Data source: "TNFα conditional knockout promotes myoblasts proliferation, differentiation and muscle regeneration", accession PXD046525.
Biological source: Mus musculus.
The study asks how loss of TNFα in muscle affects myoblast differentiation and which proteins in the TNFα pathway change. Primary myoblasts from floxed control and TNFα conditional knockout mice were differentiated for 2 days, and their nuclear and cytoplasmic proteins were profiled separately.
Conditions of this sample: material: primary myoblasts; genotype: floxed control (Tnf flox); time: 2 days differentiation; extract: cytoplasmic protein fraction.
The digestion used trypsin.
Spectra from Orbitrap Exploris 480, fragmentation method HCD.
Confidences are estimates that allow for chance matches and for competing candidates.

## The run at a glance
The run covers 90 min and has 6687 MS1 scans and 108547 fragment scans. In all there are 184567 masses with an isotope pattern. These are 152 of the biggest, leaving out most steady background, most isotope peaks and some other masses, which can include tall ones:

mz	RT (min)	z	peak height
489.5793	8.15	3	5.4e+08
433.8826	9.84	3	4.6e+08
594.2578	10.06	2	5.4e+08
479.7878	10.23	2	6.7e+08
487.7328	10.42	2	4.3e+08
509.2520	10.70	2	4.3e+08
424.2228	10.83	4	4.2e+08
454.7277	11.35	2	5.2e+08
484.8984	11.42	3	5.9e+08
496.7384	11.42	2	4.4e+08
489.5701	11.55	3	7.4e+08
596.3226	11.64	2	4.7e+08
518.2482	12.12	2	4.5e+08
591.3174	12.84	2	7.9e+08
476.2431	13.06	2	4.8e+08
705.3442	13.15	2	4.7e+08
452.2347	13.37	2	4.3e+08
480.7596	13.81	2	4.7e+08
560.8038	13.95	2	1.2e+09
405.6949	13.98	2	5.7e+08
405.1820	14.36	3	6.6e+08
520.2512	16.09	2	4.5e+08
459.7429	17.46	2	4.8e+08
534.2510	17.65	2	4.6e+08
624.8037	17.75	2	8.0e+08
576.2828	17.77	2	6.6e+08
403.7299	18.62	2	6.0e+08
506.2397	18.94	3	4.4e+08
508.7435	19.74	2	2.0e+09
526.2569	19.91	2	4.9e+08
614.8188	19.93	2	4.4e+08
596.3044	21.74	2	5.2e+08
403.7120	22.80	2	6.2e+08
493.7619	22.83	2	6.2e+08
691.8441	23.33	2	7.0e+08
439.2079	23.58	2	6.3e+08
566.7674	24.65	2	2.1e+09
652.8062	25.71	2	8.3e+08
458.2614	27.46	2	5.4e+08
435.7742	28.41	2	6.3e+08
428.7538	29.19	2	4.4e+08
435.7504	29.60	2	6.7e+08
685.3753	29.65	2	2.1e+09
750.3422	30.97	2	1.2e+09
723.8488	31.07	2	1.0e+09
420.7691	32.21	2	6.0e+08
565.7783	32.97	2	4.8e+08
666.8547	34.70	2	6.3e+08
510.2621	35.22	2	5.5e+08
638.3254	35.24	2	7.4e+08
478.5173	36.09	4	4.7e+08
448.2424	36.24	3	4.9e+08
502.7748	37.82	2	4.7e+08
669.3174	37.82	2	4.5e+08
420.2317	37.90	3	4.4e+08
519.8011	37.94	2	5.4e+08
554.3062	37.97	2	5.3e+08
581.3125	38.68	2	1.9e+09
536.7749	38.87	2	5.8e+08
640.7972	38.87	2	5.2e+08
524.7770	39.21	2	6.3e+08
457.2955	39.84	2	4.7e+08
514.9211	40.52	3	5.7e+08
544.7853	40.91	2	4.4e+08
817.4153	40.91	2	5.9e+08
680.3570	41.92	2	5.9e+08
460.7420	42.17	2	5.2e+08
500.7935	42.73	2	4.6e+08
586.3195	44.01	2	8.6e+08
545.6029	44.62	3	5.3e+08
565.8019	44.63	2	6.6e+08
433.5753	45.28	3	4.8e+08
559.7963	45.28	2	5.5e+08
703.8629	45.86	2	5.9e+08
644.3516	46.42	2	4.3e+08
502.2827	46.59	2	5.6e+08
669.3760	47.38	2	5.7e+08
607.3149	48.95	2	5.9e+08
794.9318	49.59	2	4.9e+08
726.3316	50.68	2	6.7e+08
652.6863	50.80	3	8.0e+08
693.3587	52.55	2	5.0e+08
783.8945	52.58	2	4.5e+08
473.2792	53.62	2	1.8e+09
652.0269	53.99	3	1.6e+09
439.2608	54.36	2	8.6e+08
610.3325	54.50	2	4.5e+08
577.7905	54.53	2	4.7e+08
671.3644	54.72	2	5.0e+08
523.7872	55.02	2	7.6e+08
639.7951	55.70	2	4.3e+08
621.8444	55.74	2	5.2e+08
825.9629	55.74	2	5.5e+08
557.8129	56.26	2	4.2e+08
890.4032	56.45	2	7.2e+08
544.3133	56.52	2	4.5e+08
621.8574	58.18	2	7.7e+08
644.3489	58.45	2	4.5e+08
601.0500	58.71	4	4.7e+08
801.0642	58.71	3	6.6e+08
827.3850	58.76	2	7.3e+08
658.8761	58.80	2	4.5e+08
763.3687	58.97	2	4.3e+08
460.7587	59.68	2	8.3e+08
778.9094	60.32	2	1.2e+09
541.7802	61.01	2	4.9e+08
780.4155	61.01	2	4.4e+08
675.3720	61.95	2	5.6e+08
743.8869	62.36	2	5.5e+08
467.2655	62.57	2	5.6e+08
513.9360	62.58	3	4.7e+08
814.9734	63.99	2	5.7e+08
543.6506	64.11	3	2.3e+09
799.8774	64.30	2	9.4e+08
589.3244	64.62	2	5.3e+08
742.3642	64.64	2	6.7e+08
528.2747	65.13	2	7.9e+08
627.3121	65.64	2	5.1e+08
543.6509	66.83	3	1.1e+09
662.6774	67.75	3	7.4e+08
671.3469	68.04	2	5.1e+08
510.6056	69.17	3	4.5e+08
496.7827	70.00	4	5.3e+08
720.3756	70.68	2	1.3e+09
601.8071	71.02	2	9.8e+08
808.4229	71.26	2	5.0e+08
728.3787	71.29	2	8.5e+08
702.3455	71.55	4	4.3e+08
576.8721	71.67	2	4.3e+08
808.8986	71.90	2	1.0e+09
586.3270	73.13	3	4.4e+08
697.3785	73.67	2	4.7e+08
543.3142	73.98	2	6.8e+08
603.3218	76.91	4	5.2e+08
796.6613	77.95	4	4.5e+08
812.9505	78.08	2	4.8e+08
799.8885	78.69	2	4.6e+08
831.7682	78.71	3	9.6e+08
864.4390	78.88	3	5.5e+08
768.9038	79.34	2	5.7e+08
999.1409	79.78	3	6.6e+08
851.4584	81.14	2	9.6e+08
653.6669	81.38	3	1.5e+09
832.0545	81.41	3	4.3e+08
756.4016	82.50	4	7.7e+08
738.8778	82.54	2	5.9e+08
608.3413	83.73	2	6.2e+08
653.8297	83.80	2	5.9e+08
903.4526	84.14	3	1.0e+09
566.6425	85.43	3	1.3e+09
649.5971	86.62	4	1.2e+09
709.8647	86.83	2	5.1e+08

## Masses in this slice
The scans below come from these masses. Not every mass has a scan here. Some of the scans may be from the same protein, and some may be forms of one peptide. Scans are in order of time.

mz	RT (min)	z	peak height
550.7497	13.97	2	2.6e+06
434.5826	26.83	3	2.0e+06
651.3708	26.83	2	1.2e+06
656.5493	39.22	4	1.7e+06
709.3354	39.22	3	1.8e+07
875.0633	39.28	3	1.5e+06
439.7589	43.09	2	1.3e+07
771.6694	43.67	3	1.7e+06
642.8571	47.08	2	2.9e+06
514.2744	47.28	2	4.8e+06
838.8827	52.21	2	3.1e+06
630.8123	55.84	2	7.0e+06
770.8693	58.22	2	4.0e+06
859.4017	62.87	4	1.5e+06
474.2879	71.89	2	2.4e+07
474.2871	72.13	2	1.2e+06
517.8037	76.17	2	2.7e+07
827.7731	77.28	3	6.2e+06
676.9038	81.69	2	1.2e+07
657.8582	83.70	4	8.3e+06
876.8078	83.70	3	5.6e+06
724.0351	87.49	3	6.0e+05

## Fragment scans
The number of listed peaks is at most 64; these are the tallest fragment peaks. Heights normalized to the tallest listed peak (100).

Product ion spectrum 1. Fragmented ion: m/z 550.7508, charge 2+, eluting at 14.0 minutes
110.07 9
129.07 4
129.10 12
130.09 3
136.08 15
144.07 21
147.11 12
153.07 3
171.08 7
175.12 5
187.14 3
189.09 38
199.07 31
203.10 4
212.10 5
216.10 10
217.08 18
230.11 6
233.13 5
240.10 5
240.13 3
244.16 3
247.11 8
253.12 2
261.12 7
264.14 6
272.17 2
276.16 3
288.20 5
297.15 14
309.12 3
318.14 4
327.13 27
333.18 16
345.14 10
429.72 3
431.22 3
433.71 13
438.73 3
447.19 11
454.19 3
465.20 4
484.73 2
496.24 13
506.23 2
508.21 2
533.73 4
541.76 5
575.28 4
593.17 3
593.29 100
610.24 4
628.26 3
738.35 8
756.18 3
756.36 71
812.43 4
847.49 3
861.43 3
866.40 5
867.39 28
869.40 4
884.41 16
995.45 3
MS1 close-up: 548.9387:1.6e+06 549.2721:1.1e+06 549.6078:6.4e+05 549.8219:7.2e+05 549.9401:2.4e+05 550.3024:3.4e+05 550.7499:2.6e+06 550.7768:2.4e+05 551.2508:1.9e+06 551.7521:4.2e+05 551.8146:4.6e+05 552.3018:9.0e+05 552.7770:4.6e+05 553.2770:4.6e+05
Assignment: DTQYPYGEK
Confidence: almost certain, 99%
Fragment matches: y5 at 593.29, y6 at 756.36, a2 at 189.09, b2-H2O at 199.07, y7-NH3 at 867.39, b3-H2O at 327.13, b2 at 217.08, y7 at 884.41, y3 at 333.18, Y immonium at 136.08, y5²⁺ at 297.15, y7-H2O²⁺ at 433.71, y4 at 496.24, y1 at 147.11, y1-H2O at 129.10, PYGE internal at 447.19, b3 at 345.14, y6-H2O at 738.35, YP internal at 261.12, TQ internal at 230.11, YP-CO internal at 233.13, y7-H2O at 866.40, TQ-H2O internal at 212.10, PYG internal at 318.14, y5-H2O at 575.28, y1-NH3 at 130.09, y2 at 276.16, b4 at 508.21, y8-NH3²⁺ at 484.73

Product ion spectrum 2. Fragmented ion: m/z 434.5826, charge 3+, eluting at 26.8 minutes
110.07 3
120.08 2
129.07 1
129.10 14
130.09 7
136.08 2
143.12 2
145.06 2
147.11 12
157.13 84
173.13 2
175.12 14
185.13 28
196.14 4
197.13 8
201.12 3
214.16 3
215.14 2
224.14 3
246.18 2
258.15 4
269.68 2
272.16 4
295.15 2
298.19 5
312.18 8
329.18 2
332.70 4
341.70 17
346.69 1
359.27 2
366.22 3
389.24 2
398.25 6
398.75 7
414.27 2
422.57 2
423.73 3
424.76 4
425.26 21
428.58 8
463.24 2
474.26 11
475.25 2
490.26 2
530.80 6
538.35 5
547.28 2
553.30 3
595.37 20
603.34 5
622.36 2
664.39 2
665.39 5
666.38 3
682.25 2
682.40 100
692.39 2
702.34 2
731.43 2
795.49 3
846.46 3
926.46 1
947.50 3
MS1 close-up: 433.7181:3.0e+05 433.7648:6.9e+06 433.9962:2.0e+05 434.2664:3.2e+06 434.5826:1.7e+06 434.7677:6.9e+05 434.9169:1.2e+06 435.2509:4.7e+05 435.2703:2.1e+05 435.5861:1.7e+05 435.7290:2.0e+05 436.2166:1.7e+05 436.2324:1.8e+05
Assignment: QIITDKEDLVK
Confidence: almost certain, 99%
Fragment matches: y1-H2O at 129.10, y1 at 147.11, y8²⁺ at 474.26, parent-H2O³⁺ at 428.58, y1-NH3 at 130.09, y9²⁺ at 530.80, y5 at 603.34, b5-H2O at 553.30, y8 at 947.50, y7²⁺ at 423.73, y7 at 846.46, b2-H2O at 224.14, a2 at 214.16, y6²⁺ at 366.22, y6 at 731.43, b8-H2O²⁺ at 463.24, y3 at 359.27, y2 at 246.18, b8-NH3 at 926.46

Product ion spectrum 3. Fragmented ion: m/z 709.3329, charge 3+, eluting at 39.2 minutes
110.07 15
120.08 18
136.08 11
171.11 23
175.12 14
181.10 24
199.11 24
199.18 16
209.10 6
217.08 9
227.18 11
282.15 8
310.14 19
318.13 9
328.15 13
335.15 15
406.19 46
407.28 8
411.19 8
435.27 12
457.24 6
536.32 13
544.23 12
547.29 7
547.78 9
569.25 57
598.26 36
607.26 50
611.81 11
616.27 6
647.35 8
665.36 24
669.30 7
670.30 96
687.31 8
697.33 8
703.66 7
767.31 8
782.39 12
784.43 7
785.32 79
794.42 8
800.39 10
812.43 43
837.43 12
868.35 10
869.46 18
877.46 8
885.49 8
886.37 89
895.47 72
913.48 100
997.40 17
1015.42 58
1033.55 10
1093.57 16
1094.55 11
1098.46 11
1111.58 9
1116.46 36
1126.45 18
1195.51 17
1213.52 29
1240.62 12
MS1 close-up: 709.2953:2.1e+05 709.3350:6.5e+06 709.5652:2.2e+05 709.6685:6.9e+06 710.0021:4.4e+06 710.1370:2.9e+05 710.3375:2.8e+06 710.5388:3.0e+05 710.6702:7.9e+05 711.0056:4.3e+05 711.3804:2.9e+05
Assignment: ILAHTEFTPTETDTYAC[Carbamidomethyl]R
Confidence: almost certain, 99%
Fragment matches: b8 at 913.48, y5 at 670.30, y7 at 886.37, y6 at 785.32, b8-H2O at 895.47, y8 at 1015.42, y4 at 569.25, y10²⁺ at 607.26, y3 at 406.19, b7 at 812.43, y9 at 1116.46, y10-H2O²⁺ at 598.26, y10 at 1213.52, b6 at 665.36, TP-H2O internal at 181.10, TP internal at 199.11, TP-CO internal at 171.11, PTE-H2O internal at 310.14, F immonium at 120.08, y10-H2O at 1195.51, y8-H2O at 997.40, b10-H2O at 1093.57, a2 at 199.18, H immonium at 110.07, y2 at 335.15, y1 at 175.12, b5 at 536.32, PTE internal at 328.15, b4 at 435.27, PTETD internal at 544.23, b11 at 1240.62, b2 at 227.18, Y immonium at 136.08, b11-H2O²⁺ at 611.81, y9-H2O at 1098.46, b10 at 1111.58, TD internal at 217.08, y2-NH3 at 318.13, b6-H2O at 647.35, a8 at 885.49, a4 at 407.28, b7-H2O at 794.42, a7 at 784.43, parent-NH3³⁺ at 703.66, AH internal at 209.10, b8²⁺ at 457.24

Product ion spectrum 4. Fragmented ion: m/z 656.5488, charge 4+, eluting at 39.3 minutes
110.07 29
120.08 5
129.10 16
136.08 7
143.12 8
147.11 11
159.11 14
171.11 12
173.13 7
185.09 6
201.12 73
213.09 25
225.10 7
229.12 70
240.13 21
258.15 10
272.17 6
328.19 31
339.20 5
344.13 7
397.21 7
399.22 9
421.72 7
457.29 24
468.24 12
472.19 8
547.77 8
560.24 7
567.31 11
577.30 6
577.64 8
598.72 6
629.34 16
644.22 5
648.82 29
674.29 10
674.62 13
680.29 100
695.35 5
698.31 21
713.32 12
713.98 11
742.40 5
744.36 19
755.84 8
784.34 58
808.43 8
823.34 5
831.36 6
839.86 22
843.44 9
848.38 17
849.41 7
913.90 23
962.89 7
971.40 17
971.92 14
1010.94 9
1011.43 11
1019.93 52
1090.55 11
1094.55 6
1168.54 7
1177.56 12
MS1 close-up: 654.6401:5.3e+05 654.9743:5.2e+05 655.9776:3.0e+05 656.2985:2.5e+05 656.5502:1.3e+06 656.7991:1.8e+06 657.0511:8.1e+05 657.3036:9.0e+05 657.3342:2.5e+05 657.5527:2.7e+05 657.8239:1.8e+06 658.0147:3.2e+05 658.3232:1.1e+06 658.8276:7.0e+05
Assignment: DLVASVPDMQGDGEDNHVDGDKGPR
Confidence: almost certain, 99%
Fragment matches: y19³⁺ at 680.29, a2 at 201.12, b2 at 229.12, y15²⁺ at 784.34, y19²⁺ at 1019.93, b3 at 328.19, H immonium at 110.07, PD internal at 213.09, y4 at 457.29, y17²⁺ at 913.90, y16-NH3²⁺ at 839.86, y13²⁺ at 698.31, VAS-H2O internal at 240.13, y7 at 744.36, y18²⁺ at 971.40, y16²⁺ at 848.38, y6 at 629.34, VA internal at 171.11, y20³⁺ at 713.32, b5-H2O at 468.24, y19-NH3²⁺ at 1011.43, b6-H2O at 567.31, VAS internal at 258.15, b4 at 399.22, y8 at 843.44, y19-H2O²⁺ at 1010.94, y10²⁺ at 547.77, y14²⁺ at 755.84, VA-CO internal at 143.12, PDMQ internal at 472.19, PDM internal at 344.13, y18-NH3²⁺ at 962.89, y2 at 272.17, y10 at 1094.55, PD-CO internal at 185.09

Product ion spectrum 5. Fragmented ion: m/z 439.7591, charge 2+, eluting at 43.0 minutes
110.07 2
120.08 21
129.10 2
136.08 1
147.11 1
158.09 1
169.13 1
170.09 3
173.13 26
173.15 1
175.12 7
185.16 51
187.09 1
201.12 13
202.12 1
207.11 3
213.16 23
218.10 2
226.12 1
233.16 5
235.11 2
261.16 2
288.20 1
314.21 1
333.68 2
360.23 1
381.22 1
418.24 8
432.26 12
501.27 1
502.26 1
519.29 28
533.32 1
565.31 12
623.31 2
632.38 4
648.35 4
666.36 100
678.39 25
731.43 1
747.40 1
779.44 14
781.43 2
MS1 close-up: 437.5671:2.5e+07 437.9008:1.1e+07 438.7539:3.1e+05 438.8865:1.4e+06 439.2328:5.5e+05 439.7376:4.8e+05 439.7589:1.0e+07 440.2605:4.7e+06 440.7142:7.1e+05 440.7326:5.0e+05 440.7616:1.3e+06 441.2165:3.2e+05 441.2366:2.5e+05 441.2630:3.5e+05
Assignment: VLFSGSLR
Confidence: almost certain, 99%
Fragment matches: y6 at 666.36, a2 at 185.16, y5 at 519.29, SL-CO internal at 173.13, b2 at 213.16, F immonium at 120.08, y7 at 779.44, SL internal at 201.12, y4 at 432.26, y1 at 175.12, LF-CO internal at 233.16, y6-H2O at 648.35, FS-CO internal at 207.11, LF internal at 261.16, FS internal at 235.11, y6²⁺ at 333.68, y1-NH3 at 158.09, y5-NH3 at 502.26, y2 at 288.20, y7-H2O²⁺ at 381.22, y5-H2O at 501.27, b3 at 360.23

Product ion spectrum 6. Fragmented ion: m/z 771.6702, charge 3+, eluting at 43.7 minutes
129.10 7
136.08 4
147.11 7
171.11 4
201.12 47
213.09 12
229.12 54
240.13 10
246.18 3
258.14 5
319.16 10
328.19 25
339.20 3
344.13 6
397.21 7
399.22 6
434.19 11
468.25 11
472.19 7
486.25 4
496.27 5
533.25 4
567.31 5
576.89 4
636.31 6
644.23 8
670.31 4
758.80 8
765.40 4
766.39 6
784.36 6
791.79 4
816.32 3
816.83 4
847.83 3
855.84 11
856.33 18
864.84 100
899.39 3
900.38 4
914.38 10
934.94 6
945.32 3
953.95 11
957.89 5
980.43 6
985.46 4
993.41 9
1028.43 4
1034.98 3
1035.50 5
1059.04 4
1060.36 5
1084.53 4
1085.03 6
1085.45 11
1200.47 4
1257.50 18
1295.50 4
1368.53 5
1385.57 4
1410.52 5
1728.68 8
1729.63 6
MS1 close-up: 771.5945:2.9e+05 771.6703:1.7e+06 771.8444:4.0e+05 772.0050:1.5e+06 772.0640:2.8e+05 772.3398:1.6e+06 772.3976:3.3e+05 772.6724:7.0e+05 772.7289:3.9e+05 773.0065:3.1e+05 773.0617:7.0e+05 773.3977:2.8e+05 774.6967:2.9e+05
Compared with scan 4, the neutral mass is about 310.18 Da lighter. Recurring here: that scan's b2, b3 and b4. Shifted by that mass: that scan's y4 to 147.11 (y1 here), y6 to 319.16 (y3 here), y7 to 434.19 (y4 here), y8 to 533.25 (y5 here), y10 to 784.36 (y7 here).
Assignment: DLVASVPDMQGDGEDNHVDGDK
Confidence: almost certain, 99%
Fragment matches: y16²⁺ at 864.84, b2 at 229.12, a2 at 201.12, b3 at 328.19, y12 at 1257.50, y16-NH3²⁺ at 856.33, PD internal at 213.09, y4 at 434.19, b5-H2O at 468.25, y10 at 1085.45, y16-H2O²⁺ at 855.84, y17²⁺ at 914.38, y3 at 319.16, VAS-H2O internal at 240.13, y19²⁺ at 993.41, y16 at 1728.68, y14²⁺ at 758.80, PDMQGD internal at 644.23, y1-H2O at 129.10, y1 at 147.11, PDMQ internal at 472.19, PDM internal at 344.13, b4 at 399.22, y7 at 784.36, b6-H2O at 567.31, y18²⁺ at 957.89, VAS internal at 258.14, y13-NH3 at 1368.53, VA internal at 171.11, y9 at 1028.43, b5 at 486.25, y5 at 533.25, y13 at 1385.57, y6 at 670.31, y15²⁺ 13C at 816.83, y11 at 1200.47, y15²⁺ at 816.32, y8 at 899.39

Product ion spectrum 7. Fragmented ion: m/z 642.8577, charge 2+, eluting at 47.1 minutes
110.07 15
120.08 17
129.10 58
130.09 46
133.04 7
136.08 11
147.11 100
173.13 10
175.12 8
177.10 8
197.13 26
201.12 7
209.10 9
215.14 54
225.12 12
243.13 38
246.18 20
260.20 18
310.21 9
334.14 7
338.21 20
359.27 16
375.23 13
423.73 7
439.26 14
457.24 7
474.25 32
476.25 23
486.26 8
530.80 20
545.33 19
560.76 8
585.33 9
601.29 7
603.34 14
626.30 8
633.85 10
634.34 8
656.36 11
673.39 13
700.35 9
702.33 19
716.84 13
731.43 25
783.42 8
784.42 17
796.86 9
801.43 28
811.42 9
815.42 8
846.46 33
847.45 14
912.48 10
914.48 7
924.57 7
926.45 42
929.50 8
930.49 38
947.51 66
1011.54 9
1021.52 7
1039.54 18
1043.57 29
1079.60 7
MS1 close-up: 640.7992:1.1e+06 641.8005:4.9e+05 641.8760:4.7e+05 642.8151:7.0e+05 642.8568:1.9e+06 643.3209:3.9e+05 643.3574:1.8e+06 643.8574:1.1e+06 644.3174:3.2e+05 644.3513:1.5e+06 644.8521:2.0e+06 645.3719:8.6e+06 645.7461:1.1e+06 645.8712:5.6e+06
Compared with scan 2, the neutral mass is about 17.03 Da lighter. The peaks in common include scan 2's y3, y5, y6, y7, y7²⁺, y8, y8²⁺ and y9²⁺.
Assignment: [Gln->pyro-Glu]-QIITDKEDLVK
Confidence: almost certain, 99%
Fragment matches: y1 at 147.11, y8 at 947.51, y1-H2O at 129.10, IT internal at 215.14, y1-NH3 at 130.09, b8 at 926.45, y8-NH3 at 930.49, y7 at 846.46, y8²⁺ at 474.25, y9-NH3 at 1043.57, a2 at 197.13, y6 at 731.43, b3 at 338.21, y9²⁺ at 530.80, y2 at 246.18, b9 at 1039.54, y3 at 359.27, y5 at 603.34, b4 at 439.26, b2 at 225.12, parent-H2O²⁺ at 633.85, b7 at 811.42, a3 at 310.21, y5-H2O at 585.33, a9 at 1011.54, parent-NH3²⁺ at 634.34, y8-H2O at 929.50, KEDL internal at 486.26, y7²⁺ at 423.73, b9-H2O at 1021.52

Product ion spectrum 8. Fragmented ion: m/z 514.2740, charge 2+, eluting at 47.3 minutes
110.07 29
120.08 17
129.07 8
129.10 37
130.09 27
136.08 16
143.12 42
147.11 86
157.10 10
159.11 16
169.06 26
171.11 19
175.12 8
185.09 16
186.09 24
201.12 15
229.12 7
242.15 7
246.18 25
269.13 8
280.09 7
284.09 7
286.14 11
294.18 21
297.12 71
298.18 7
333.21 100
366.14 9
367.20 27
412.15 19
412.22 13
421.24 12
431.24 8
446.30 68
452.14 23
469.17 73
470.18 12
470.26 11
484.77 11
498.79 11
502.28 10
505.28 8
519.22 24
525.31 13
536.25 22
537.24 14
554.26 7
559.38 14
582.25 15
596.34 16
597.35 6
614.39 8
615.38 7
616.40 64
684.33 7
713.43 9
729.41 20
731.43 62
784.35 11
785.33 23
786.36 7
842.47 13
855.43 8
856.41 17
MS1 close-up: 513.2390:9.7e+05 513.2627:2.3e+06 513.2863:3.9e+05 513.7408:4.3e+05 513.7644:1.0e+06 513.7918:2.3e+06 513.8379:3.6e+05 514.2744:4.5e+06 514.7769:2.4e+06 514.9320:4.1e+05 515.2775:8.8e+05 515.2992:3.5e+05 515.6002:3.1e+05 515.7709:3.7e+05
Assignment: [Gln->pyro-Glu]-QGQDGLLSVK
Confidence: almost certain, 99%
Fragment matches: y3 at 333.21, y1 at 147.11, b5 at 469.17, b3 at 297.12, y4 at 446.30, y6 at 616.40, y7 at 731.43, GL-CO internal at 143.12, y1-H2O at 129.10, y1-NH3 at 130.09, b2 at 169.06, y2 at 246.18, GQ internal at 186.09, b5-NH3 at 452.14, b4 at 412.15, GL internal at 171.11, LS internal at 201.12, b6 at 582.25, y5 at 559.38, y8-NH3 at 842.47, y8-H2O²⁺ at 421.24, DGL internal at 286.14, a3 at 269.13, b3-NH3 at 280.09

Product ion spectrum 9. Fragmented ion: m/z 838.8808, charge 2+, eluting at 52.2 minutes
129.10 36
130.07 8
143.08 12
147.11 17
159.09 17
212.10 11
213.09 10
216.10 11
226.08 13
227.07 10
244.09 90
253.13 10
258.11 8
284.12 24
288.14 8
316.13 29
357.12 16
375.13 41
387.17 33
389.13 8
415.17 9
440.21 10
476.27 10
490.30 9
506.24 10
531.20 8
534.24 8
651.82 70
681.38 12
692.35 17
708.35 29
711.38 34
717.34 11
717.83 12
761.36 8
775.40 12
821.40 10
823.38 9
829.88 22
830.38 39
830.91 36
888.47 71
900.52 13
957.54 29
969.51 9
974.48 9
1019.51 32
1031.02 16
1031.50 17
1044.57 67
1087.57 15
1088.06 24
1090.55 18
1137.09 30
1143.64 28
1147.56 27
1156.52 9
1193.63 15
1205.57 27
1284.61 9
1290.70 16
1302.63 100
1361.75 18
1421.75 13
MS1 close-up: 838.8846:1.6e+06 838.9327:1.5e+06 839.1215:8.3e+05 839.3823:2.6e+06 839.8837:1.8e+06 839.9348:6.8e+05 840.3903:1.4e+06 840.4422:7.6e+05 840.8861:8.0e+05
Assignment: QDMPN[Deamidated]AMPVSELTDK
Confidence: almost certain, 99%
Fragment matches: y12 at 1302.63, b2 at 244.09, y8 at 888.47, y12²⁺ at 651.82, b3 at 375.13, parent-H2O²⁺ 13C at 830.38, y1-H2O at 129.10, y9 at 1019.51, y11 at 1205.57, PN[Deamidated]A internal at 284.12, parent-H2O²⁺ at 829.88, y10 at 1090.55, y6 at 692.35, y1 at 147.11, b3-H2O at 357.12, b2-H2O at 226.08, a2 at 216.10, y13²⁺ at 717.34, b2-NH3 at 227.07, y4 at 476.27, PN[Deamidated] internal at 213.09, MPN[Deamidated]A internal at 415.17, y12-H2O at 1284.61

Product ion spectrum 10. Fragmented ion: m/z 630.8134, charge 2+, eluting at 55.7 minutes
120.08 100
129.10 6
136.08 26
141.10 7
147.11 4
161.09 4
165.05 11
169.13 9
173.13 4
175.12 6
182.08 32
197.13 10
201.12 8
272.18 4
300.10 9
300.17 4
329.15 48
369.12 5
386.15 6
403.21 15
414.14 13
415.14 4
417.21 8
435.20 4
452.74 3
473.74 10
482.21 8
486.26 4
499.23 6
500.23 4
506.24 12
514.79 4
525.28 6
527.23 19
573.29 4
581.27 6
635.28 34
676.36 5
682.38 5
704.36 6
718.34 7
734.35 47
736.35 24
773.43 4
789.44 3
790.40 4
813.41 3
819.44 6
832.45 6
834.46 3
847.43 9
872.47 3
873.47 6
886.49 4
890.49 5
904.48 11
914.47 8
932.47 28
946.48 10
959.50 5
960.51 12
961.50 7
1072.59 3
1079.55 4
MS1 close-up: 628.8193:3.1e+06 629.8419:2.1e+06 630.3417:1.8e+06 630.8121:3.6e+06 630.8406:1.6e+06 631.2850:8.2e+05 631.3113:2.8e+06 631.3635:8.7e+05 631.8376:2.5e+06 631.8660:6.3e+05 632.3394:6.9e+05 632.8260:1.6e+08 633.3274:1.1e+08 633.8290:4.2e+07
Assignment: LDKESYPVFY
Confidence: almost certain, 99%
Fragment matches: F immonium at 120.08, y2 at 329.15, y1 at 182.08, b8 at 932.47, Y immonium at 136.08, b6 at 736.35, a8 at 904.48, PV internal at 197.13, PV-CO internal at 169.13, b7²⁺ at 417.21, b8-H2O at 914.47, a2 at 201.12, b6-H2O at 718.34, y4 at 525.28, b9 at 1079.55, b4 at 486.26, b5 at 573.29

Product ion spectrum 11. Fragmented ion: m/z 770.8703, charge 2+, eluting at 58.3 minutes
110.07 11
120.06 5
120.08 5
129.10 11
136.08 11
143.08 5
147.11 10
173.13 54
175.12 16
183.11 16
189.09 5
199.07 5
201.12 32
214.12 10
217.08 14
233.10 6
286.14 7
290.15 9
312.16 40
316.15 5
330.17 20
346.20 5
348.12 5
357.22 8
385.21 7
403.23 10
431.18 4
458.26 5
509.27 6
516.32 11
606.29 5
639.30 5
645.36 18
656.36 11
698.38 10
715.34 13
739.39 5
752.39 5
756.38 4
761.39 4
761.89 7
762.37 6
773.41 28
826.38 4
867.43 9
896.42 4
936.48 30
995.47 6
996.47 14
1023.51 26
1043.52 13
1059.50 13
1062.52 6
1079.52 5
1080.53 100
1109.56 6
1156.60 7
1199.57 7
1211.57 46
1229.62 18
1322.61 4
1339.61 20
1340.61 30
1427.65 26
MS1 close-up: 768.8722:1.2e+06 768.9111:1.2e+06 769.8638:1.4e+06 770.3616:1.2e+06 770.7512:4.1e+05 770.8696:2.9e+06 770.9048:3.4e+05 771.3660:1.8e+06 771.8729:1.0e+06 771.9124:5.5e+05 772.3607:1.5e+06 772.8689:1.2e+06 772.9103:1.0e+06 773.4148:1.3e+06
Assignment: ISEMGSYQELLDR
Confidence: almost certain, 99%
Fragment matches: y9 at 1080.53, a2 at 173.13, y10 at 1211.57, b3-H2O at 312.16, b2 at 201.12, y7 at 936.48, y11 at 1340.61, y6 at 773.41, y12 at 1427.65, y8 at 1023.51, b3 at 330.17, y5 at 645.36, b2-H2O at 183.11, y1 at 175.12, SE internal at 217.08, Y immonium at 136.08, y3 at 403.23, y2 at 290.15, y9-H2O at 1062.52, SE-H2O internal at 199.07, y10²⁺ at 606.29, SEM internal at 348.12, SE-CO internal at 189.09, y11-H2O at 1322.61, y6-NH3 at 756.38
Probably mixed in: SIDDLEDELYAQK (2+, m/z 769.87): y1 at 147.11, b3 at 316.15, b4 at 431.18, y4 at 509.27, y8 at 995.47

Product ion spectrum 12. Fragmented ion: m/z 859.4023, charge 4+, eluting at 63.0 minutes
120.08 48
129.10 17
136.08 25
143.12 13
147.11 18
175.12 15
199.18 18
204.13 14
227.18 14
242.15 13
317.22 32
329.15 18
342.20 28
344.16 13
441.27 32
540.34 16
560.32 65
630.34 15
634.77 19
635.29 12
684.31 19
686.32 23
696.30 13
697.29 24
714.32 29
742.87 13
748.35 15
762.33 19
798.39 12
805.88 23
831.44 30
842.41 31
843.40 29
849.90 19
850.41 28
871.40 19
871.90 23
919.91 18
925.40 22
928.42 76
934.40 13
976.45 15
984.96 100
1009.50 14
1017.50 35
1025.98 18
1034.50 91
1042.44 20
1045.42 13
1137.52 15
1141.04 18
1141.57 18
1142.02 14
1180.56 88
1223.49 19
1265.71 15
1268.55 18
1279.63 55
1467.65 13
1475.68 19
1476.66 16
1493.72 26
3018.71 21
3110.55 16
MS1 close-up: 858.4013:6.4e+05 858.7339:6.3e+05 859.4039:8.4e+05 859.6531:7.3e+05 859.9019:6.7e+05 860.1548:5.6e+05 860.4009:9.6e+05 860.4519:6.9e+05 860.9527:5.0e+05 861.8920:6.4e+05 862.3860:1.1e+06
Assignment: GPSYEDLYTQNVVINMDDQDDVHRPSLEGK
Confidence: highly likely, 90%
Fragment matches: y17²⁺ at 984.96, y18²⁺ at 1034.50, y16²⁺ at 928.42, Y immonium at 136.08, y14²⁺ at 805.88, y15²⁺ 13C at 871.90, b8 at 925.40, y15²⁺ at 871.40, b7 at 762.33, y1 at 147.11, y20²⁺ at 1141.04, y18-NH3²⁺ at 1025.98, b11 at 1268.55, y16-NH3²⁺ at 919.91, y1-H2O at 129.10, y6 at 630.34, y17-NH3²⁺ at 976.45, y13²⁺ at 748.35, y2 at 204.13, TQN internal at 344.16

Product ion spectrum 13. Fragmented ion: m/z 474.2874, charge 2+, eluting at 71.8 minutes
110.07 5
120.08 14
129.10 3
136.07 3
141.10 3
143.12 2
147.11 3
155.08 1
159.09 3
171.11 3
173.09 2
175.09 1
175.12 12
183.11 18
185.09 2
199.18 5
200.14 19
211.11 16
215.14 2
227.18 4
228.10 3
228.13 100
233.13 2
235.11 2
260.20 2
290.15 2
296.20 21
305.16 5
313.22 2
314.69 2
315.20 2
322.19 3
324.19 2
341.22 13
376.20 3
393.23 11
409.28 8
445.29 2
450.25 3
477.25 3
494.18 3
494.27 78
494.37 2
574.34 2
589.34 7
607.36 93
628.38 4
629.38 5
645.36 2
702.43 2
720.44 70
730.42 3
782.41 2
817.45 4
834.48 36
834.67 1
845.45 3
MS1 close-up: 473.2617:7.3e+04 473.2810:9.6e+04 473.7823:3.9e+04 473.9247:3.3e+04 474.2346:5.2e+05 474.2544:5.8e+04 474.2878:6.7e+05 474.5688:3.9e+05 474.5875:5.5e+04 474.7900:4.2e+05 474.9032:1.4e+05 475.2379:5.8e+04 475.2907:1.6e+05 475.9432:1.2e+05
Assignment: LNILTAFR
Confidence: almost certain, 99%
Fragment matches: b2 at 228.13, y5 at 607.36, y4 at 494.27, y6 at 720.44, y7 at 834.48, a2 at 200.14, b2-NH3 at 211.11, F immonium at 120.08, b3 at 341.22, y1 at 175.12, y3 at 393.23, y5-H2O at 589.34, y2-NH3 at 305.16, IL-CO internal at 199.18, IL internal at 227.18, y7-NH3 at 817.45, y2 at 322.19, y4-NH3 at 477.25, y3-NH3 at 376.20, a3 at 313.22, y6-H2O at 702.43, b3-NH3 at 324.19, LT internal at 215.14, TA internal at 173.09, TA-H2O internal at 155.08

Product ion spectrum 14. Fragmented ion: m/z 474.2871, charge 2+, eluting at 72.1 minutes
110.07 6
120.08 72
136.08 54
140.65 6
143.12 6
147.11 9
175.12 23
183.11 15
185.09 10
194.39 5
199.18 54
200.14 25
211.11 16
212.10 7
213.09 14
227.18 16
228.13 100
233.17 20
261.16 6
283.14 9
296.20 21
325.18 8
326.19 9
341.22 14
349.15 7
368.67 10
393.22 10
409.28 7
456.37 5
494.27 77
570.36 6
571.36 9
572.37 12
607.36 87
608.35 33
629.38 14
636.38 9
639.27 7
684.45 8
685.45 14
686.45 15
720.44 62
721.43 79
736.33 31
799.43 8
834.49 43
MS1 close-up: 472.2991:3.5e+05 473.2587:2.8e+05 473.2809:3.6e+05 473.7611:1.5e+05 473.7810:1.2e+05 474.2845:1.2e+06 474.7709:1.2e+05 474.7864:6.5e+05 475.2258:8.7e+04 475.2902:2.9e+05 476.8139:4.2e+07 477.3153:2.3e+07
The same precursor as scan 13 and at about the same time. The peaks in common include that scan's b2, b3, y1, y3, y4, y5, y6 and y7.
Assignment: LNILTAFR
Confidence: almost certain, 99%
Fragment matches: b2 at 228.13, y5 at 607.36, y4 at 494.27, F immonium at 120.08, y6 at 720.44, IL-CO internal at 199.18, y7 at 834.49, a2 at 200.14, y1 at 175.12, b2-NH3 at 211.11, IL internal at 227.18, b3 at 341.22, y3 at 393.22

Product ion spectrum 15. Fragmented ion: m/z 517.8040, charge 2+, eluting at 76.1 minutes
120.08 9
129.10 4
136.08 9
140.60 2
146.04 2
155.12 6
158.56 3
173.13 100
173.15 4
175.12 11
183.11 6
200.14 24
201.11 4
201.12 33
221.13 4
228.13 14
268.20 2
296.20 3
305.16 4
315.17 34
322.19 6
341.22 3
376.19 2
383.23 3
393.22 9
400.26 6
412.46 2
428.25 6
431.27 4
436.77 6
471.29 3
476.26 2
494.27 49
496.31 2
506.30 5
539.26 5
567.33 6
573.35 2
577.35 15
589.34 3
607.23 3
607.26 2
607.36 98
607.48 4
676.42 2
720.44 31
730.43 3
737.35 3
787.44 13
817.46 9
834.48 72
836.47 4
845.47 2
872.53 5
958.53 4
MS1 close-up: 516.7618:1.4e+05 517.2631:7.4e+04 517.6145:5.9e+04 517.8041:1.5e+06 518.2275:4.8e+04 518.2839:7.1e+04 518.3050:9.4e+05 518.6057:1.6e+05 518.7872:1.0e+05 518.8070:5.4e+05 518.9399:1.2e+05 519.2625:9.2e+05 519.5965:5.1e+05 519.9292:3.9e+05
Against scan 13, this peptide measures about 87.03 Da heavier. Recurring here: that scan's y1, y2, y3, y4, y5, y6 and y7. Shifted by that mass: that scan's b2 to 315.17 (b3 here), b3 to 428.25 (b4 here).
Assignment: SLNILTAFR
Confidence: almost certain, 99%
Fragment matches: a2 at 173.13, y5 at 607.36, y7 at 834.48, y4 at 494.27, b3 at 315.17, b2 at 201.12, y6 at 720.44, LN-CO internal at 200.14, LN internal at 228.13, y1 at 175.12, F immonium at 120.08, y7-NH3 at 817.46, y3 at 393.22, b4 at 428.25, b2-H2O at 183.11, y2 at 322.19, a4 at 400.26, y2-NH3 at 305.16, LNI internal at 341.22, y5-H2O at 589.34

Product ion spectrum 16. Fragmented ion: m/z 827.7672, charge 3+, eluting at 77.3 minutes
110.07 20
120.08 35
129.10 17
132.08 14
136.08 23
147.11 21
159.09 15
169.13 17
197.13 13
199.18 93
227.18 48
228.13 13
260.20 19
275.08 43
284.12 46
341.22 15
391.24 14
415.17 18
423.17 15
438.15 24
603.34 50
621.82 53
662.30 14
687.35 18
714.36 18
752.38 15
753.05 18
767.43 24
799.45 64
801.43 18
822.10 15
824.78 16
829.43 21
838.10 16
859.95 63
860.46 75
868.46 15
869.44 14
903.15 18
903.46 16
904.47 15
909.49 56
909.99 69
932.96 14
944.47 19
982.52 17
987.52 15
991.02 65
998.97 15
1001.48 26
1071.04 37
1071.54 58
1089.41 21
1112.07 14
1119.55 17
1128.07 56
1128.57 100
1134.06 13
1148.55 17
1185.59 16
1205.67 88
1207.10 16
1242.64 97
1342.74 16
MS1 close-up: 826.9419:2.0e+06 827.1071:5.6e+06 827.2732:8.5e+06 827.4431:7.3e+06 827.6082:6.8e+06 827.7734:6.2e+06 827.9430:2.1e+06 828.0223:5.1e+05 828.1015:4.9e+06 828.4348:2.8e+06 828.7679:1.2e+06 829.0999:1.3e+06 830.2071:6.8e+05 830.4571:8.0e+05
Assignment: ILNC[Carbamidomethyl]YVTQFHPPHIEIQMLK
Confidence: almost certain, 99%
Fragment matches: y18²⁺ 13C at 1128.57, a2 at 199.18, y10 at 1205.67, y14²⁺ 13C at 860.46, y15²⁺ 13C at 909.99, y16²⁺ at 991.02, y14²⁺ at 859.95, y17²⁺ 13C at 1071.54, y18²⁺ at 1128.07, y15²⁺ at 909.49, y10²⁺ at 603.34, b2 at 227.18, NC[Carbamidomethyl] internal at 275.08, y17²⁺ at 1071.04, F immonium at 120.08, NC[Carbamidomethyl]Y internal at 438.15, Y immonium at 136.08, y1 at 147.11, H immonium at 110.07, y2 at 260.20, b11²⁺ at 687.35, y17³⁺ at 714.36, y1-H2O at 129.10, y16-NH3²⁺ at 982.52, y18-NH3²⁺ at 1119.55, y11 at 1342.74, y18³⁺ at 752.38, C[Carbamidomethyl]YV internal at 423.17, parent-NH3³⁺ at 822.10, b3 at 341.22, y3 at 391.24, LN internal at 228.13

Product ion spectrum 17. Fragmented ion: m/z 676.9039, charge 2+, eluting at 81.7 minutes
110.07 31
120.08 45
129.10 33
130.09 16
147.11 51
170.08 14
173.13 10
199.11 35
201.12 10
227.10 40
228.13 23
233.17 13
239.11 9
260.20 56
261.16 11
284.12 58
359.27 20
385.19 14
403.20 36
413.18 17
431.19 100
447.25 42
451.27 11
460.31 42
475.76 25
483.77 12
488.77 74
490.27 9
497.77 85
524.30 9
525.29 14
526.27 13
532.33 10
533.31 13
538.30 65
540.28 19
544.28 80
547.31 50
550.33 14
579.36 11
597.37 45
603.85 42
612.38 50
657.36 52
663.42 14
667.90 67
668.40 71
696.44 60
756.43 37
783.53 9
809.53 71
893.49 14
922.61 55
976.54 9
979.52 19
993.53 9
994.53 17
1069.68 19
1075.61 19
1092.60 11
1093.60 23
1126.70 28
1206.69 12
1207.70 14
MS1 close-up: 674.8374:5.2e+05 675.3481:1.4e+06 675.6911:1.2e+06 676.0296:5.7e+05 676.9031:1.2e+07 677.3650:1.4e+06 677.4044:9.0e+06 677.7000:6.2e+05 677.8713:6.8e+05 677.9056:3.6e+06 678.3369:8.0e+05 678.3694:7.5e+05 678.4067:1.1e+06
Assignment: no peptide assigned

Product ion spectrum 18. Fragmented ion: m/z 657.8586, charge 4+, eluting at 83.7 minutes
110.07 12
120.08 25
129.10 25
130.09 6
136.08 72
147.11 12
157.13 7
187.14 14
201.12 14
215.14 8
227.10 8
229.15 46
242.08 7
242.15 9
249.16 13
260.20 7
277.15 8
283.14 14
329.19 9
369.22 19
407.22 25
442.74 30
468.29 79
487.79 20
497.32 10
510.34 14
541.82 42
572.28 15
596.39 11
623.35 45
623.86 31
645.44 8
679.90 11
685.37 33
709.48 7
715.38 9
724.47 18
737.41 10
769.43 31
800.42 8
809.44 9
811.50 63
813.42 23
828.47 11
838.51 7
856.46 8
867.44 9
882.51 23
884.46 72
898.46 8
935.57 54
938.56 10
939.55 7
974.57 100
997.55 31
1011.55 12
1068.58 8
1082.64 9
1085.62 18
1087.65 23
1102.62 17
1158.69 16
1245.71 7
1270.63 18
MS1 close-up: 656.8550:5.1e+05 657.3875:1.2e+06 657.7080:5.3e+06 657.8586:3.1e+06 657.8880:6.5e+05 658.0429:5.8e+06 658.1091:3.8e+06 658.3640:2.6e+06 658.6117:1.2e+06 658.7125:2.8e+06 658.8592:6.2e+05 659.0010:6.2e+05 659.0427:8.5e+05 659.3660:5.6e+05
Assignment: LYLHELLEGSDIYFPEIVKPPR
Confidence: almost certain, 99%
Fragment matches: y8²⁺ at 468.29, Y immonium at 136.08, y8 at 935.57, y9²⁺ at 541.82, b6 at 769.43, F immonium at 120.08, b7 at 882.51, y3 at 369.22, b11 at 1270.63, H immonium at 110.07, b8 at 1011.55, y5 at 596.39, y11²⁺ at 679.90, y12²⁺ at 737.41, y4 at 497.32, y9 at 1082.64, y14²⁺ at 809.44, y14-H2O²⁺ at 800.42, b2 at 277.15, b9 at 1068.58, PE internal at 227.10, y6 at 709.48, y7 at 838.51, y10 at 1245.71
Probably mixed in: KQEWIQAIYSTIHLLK (3+, m/z 657.71): y1 at 147.11, y2 at 260.20, y4 at 510.34, b4 at 572.28, b5 at 685.37, y6 at 724.47, y7 at 811.50, b7 at 884.46, y8 at 974.57, b8 at 997.55, y9 at 1087.65, y10 at 1158.69

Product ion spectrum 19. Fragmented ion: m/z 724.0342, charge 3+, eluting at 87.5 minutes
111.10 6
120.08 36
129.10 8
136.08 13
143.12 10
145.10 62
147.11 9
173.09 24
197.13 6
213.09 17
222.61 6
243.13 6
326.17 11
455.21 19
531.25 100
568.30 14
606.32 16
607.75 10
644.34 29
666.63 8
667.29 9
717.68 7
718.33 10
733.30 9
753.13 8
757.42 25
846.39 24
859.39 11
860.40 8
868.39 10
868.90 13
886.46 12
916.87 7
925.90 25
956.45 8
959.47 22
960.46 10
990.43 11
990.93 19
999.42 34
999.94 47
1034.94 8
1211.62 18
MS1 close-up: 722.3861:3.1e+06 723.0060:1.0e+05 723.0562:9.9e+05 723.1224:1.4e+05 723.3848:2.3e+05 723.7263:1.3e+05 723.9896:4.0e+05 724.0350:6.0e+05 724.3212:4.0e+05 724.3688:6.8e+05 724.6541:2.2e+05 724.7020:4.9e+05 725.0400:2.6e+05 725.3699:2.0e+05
Assignment: AVMEAC[Carbamidomethyl]ALLPDLEILPSGDR
Confidence: highly likely, 90%
Fragment matches: y5 at 531.25, y6 at 644.34, y7 at 757.42, b8 at 846.39, b9 at 959.47, PDLE internal at 455.21, y11 at 1211.62, y11²⁺ at 606.32, y8 at 886.46, LPD internal at 326.17, a2 at 143.12, b7 at 733.30

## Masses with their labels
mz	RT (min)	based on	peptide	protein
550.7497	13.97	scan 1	DTQYPYGEK	Erp29
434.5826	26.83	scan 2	QIITDKEDLVK	Vps37a
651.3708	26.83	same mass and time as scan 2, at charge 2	QIITDKEDLVK	Vps37a
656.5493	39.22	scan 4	DLVASVPDMQGDGEDNHVDGDKGPR	Drap1
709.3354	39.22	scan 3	ILAHTEFTPTETDTYAC[Carbamidomethyl]R	B2m
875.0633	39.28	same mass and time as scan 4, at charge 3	DLVASVPDMQGDGEDNHVDGDKGPR	Drap1
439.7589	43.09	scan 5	VLFSGSLR	Abcc1 (or a close relative)
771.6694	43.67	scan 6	DLVASVPDMQGDGEDNHVDGDK	Drap1
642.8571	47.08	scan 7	[Gln->pyro-Glu]-QIITDKEDLVK	Vps37a
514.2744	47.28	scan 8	[Gln->pyro-Glu]-QGQDGLLSVK	Erp29
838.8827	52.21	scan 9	QDMPN[Deamidated]AMPVSELTDK	Arf5
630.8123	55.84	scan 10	LDKESYPVFY	Erp29
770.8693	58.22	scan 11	ISEMGSYQELLDR	Abcc1
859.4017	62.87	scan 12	GPSYEDLYTQNVVINMDDQDDVHRPSLEGK	Gtf2e1
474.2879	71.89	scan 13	LNILTAFR	Erp29
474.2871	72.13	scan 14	LNILTAFR	Erp29
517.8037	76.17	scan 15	SLNILTAFR	Erp29
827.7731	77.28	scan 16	ILNC[Carbamidomethyl]YVTQFHPPHIEIQMLK	B2m
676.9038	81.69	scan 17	unknown	-
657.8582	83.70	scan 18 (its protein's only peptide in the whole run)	LYLHELLEGSDIYFPEIVKPPR	Vma12 (rests on one peptide)
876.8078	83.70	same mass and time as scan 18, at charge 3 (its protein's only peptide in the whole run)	LYLHELLEGSDIYFPEIVKPPR	Vma12 (rests on one peptide)
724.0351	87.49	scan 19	AVMEAC[Carbamidomethyl]ALLPDLEILPSGDR	Abcc1

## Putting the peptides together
- Scans 1, 8, 10, 13, 14 and 15: 5 peptides of Endoplasmic reticulum resident protein 29 (Erp29, P57759). These scans cover residues 63-71, 112-121, 185-194 and 245-253 of its 262 residues.
- Scans 3 and 16: 2 peptides of Beta-2-microglobulin (B2m, P01887). These scans cover residues 42-61 and 84-101 of its 119 residues.
- Scans 4 and 6: 2 peptides of Dr1-associated corepressor (Drap1, Q9D6N5). These scans cover residues 85-109 of its 205 residues.
- Scans 5, 11 and 19: 3 peptides of Multidrug resistance-associated protein 1 (Abcc1, O35379). These scans cover residues 739-758, 846-858 and 1375-1382 of its 1528 residues. 1 of the peptides could also come from a close relative.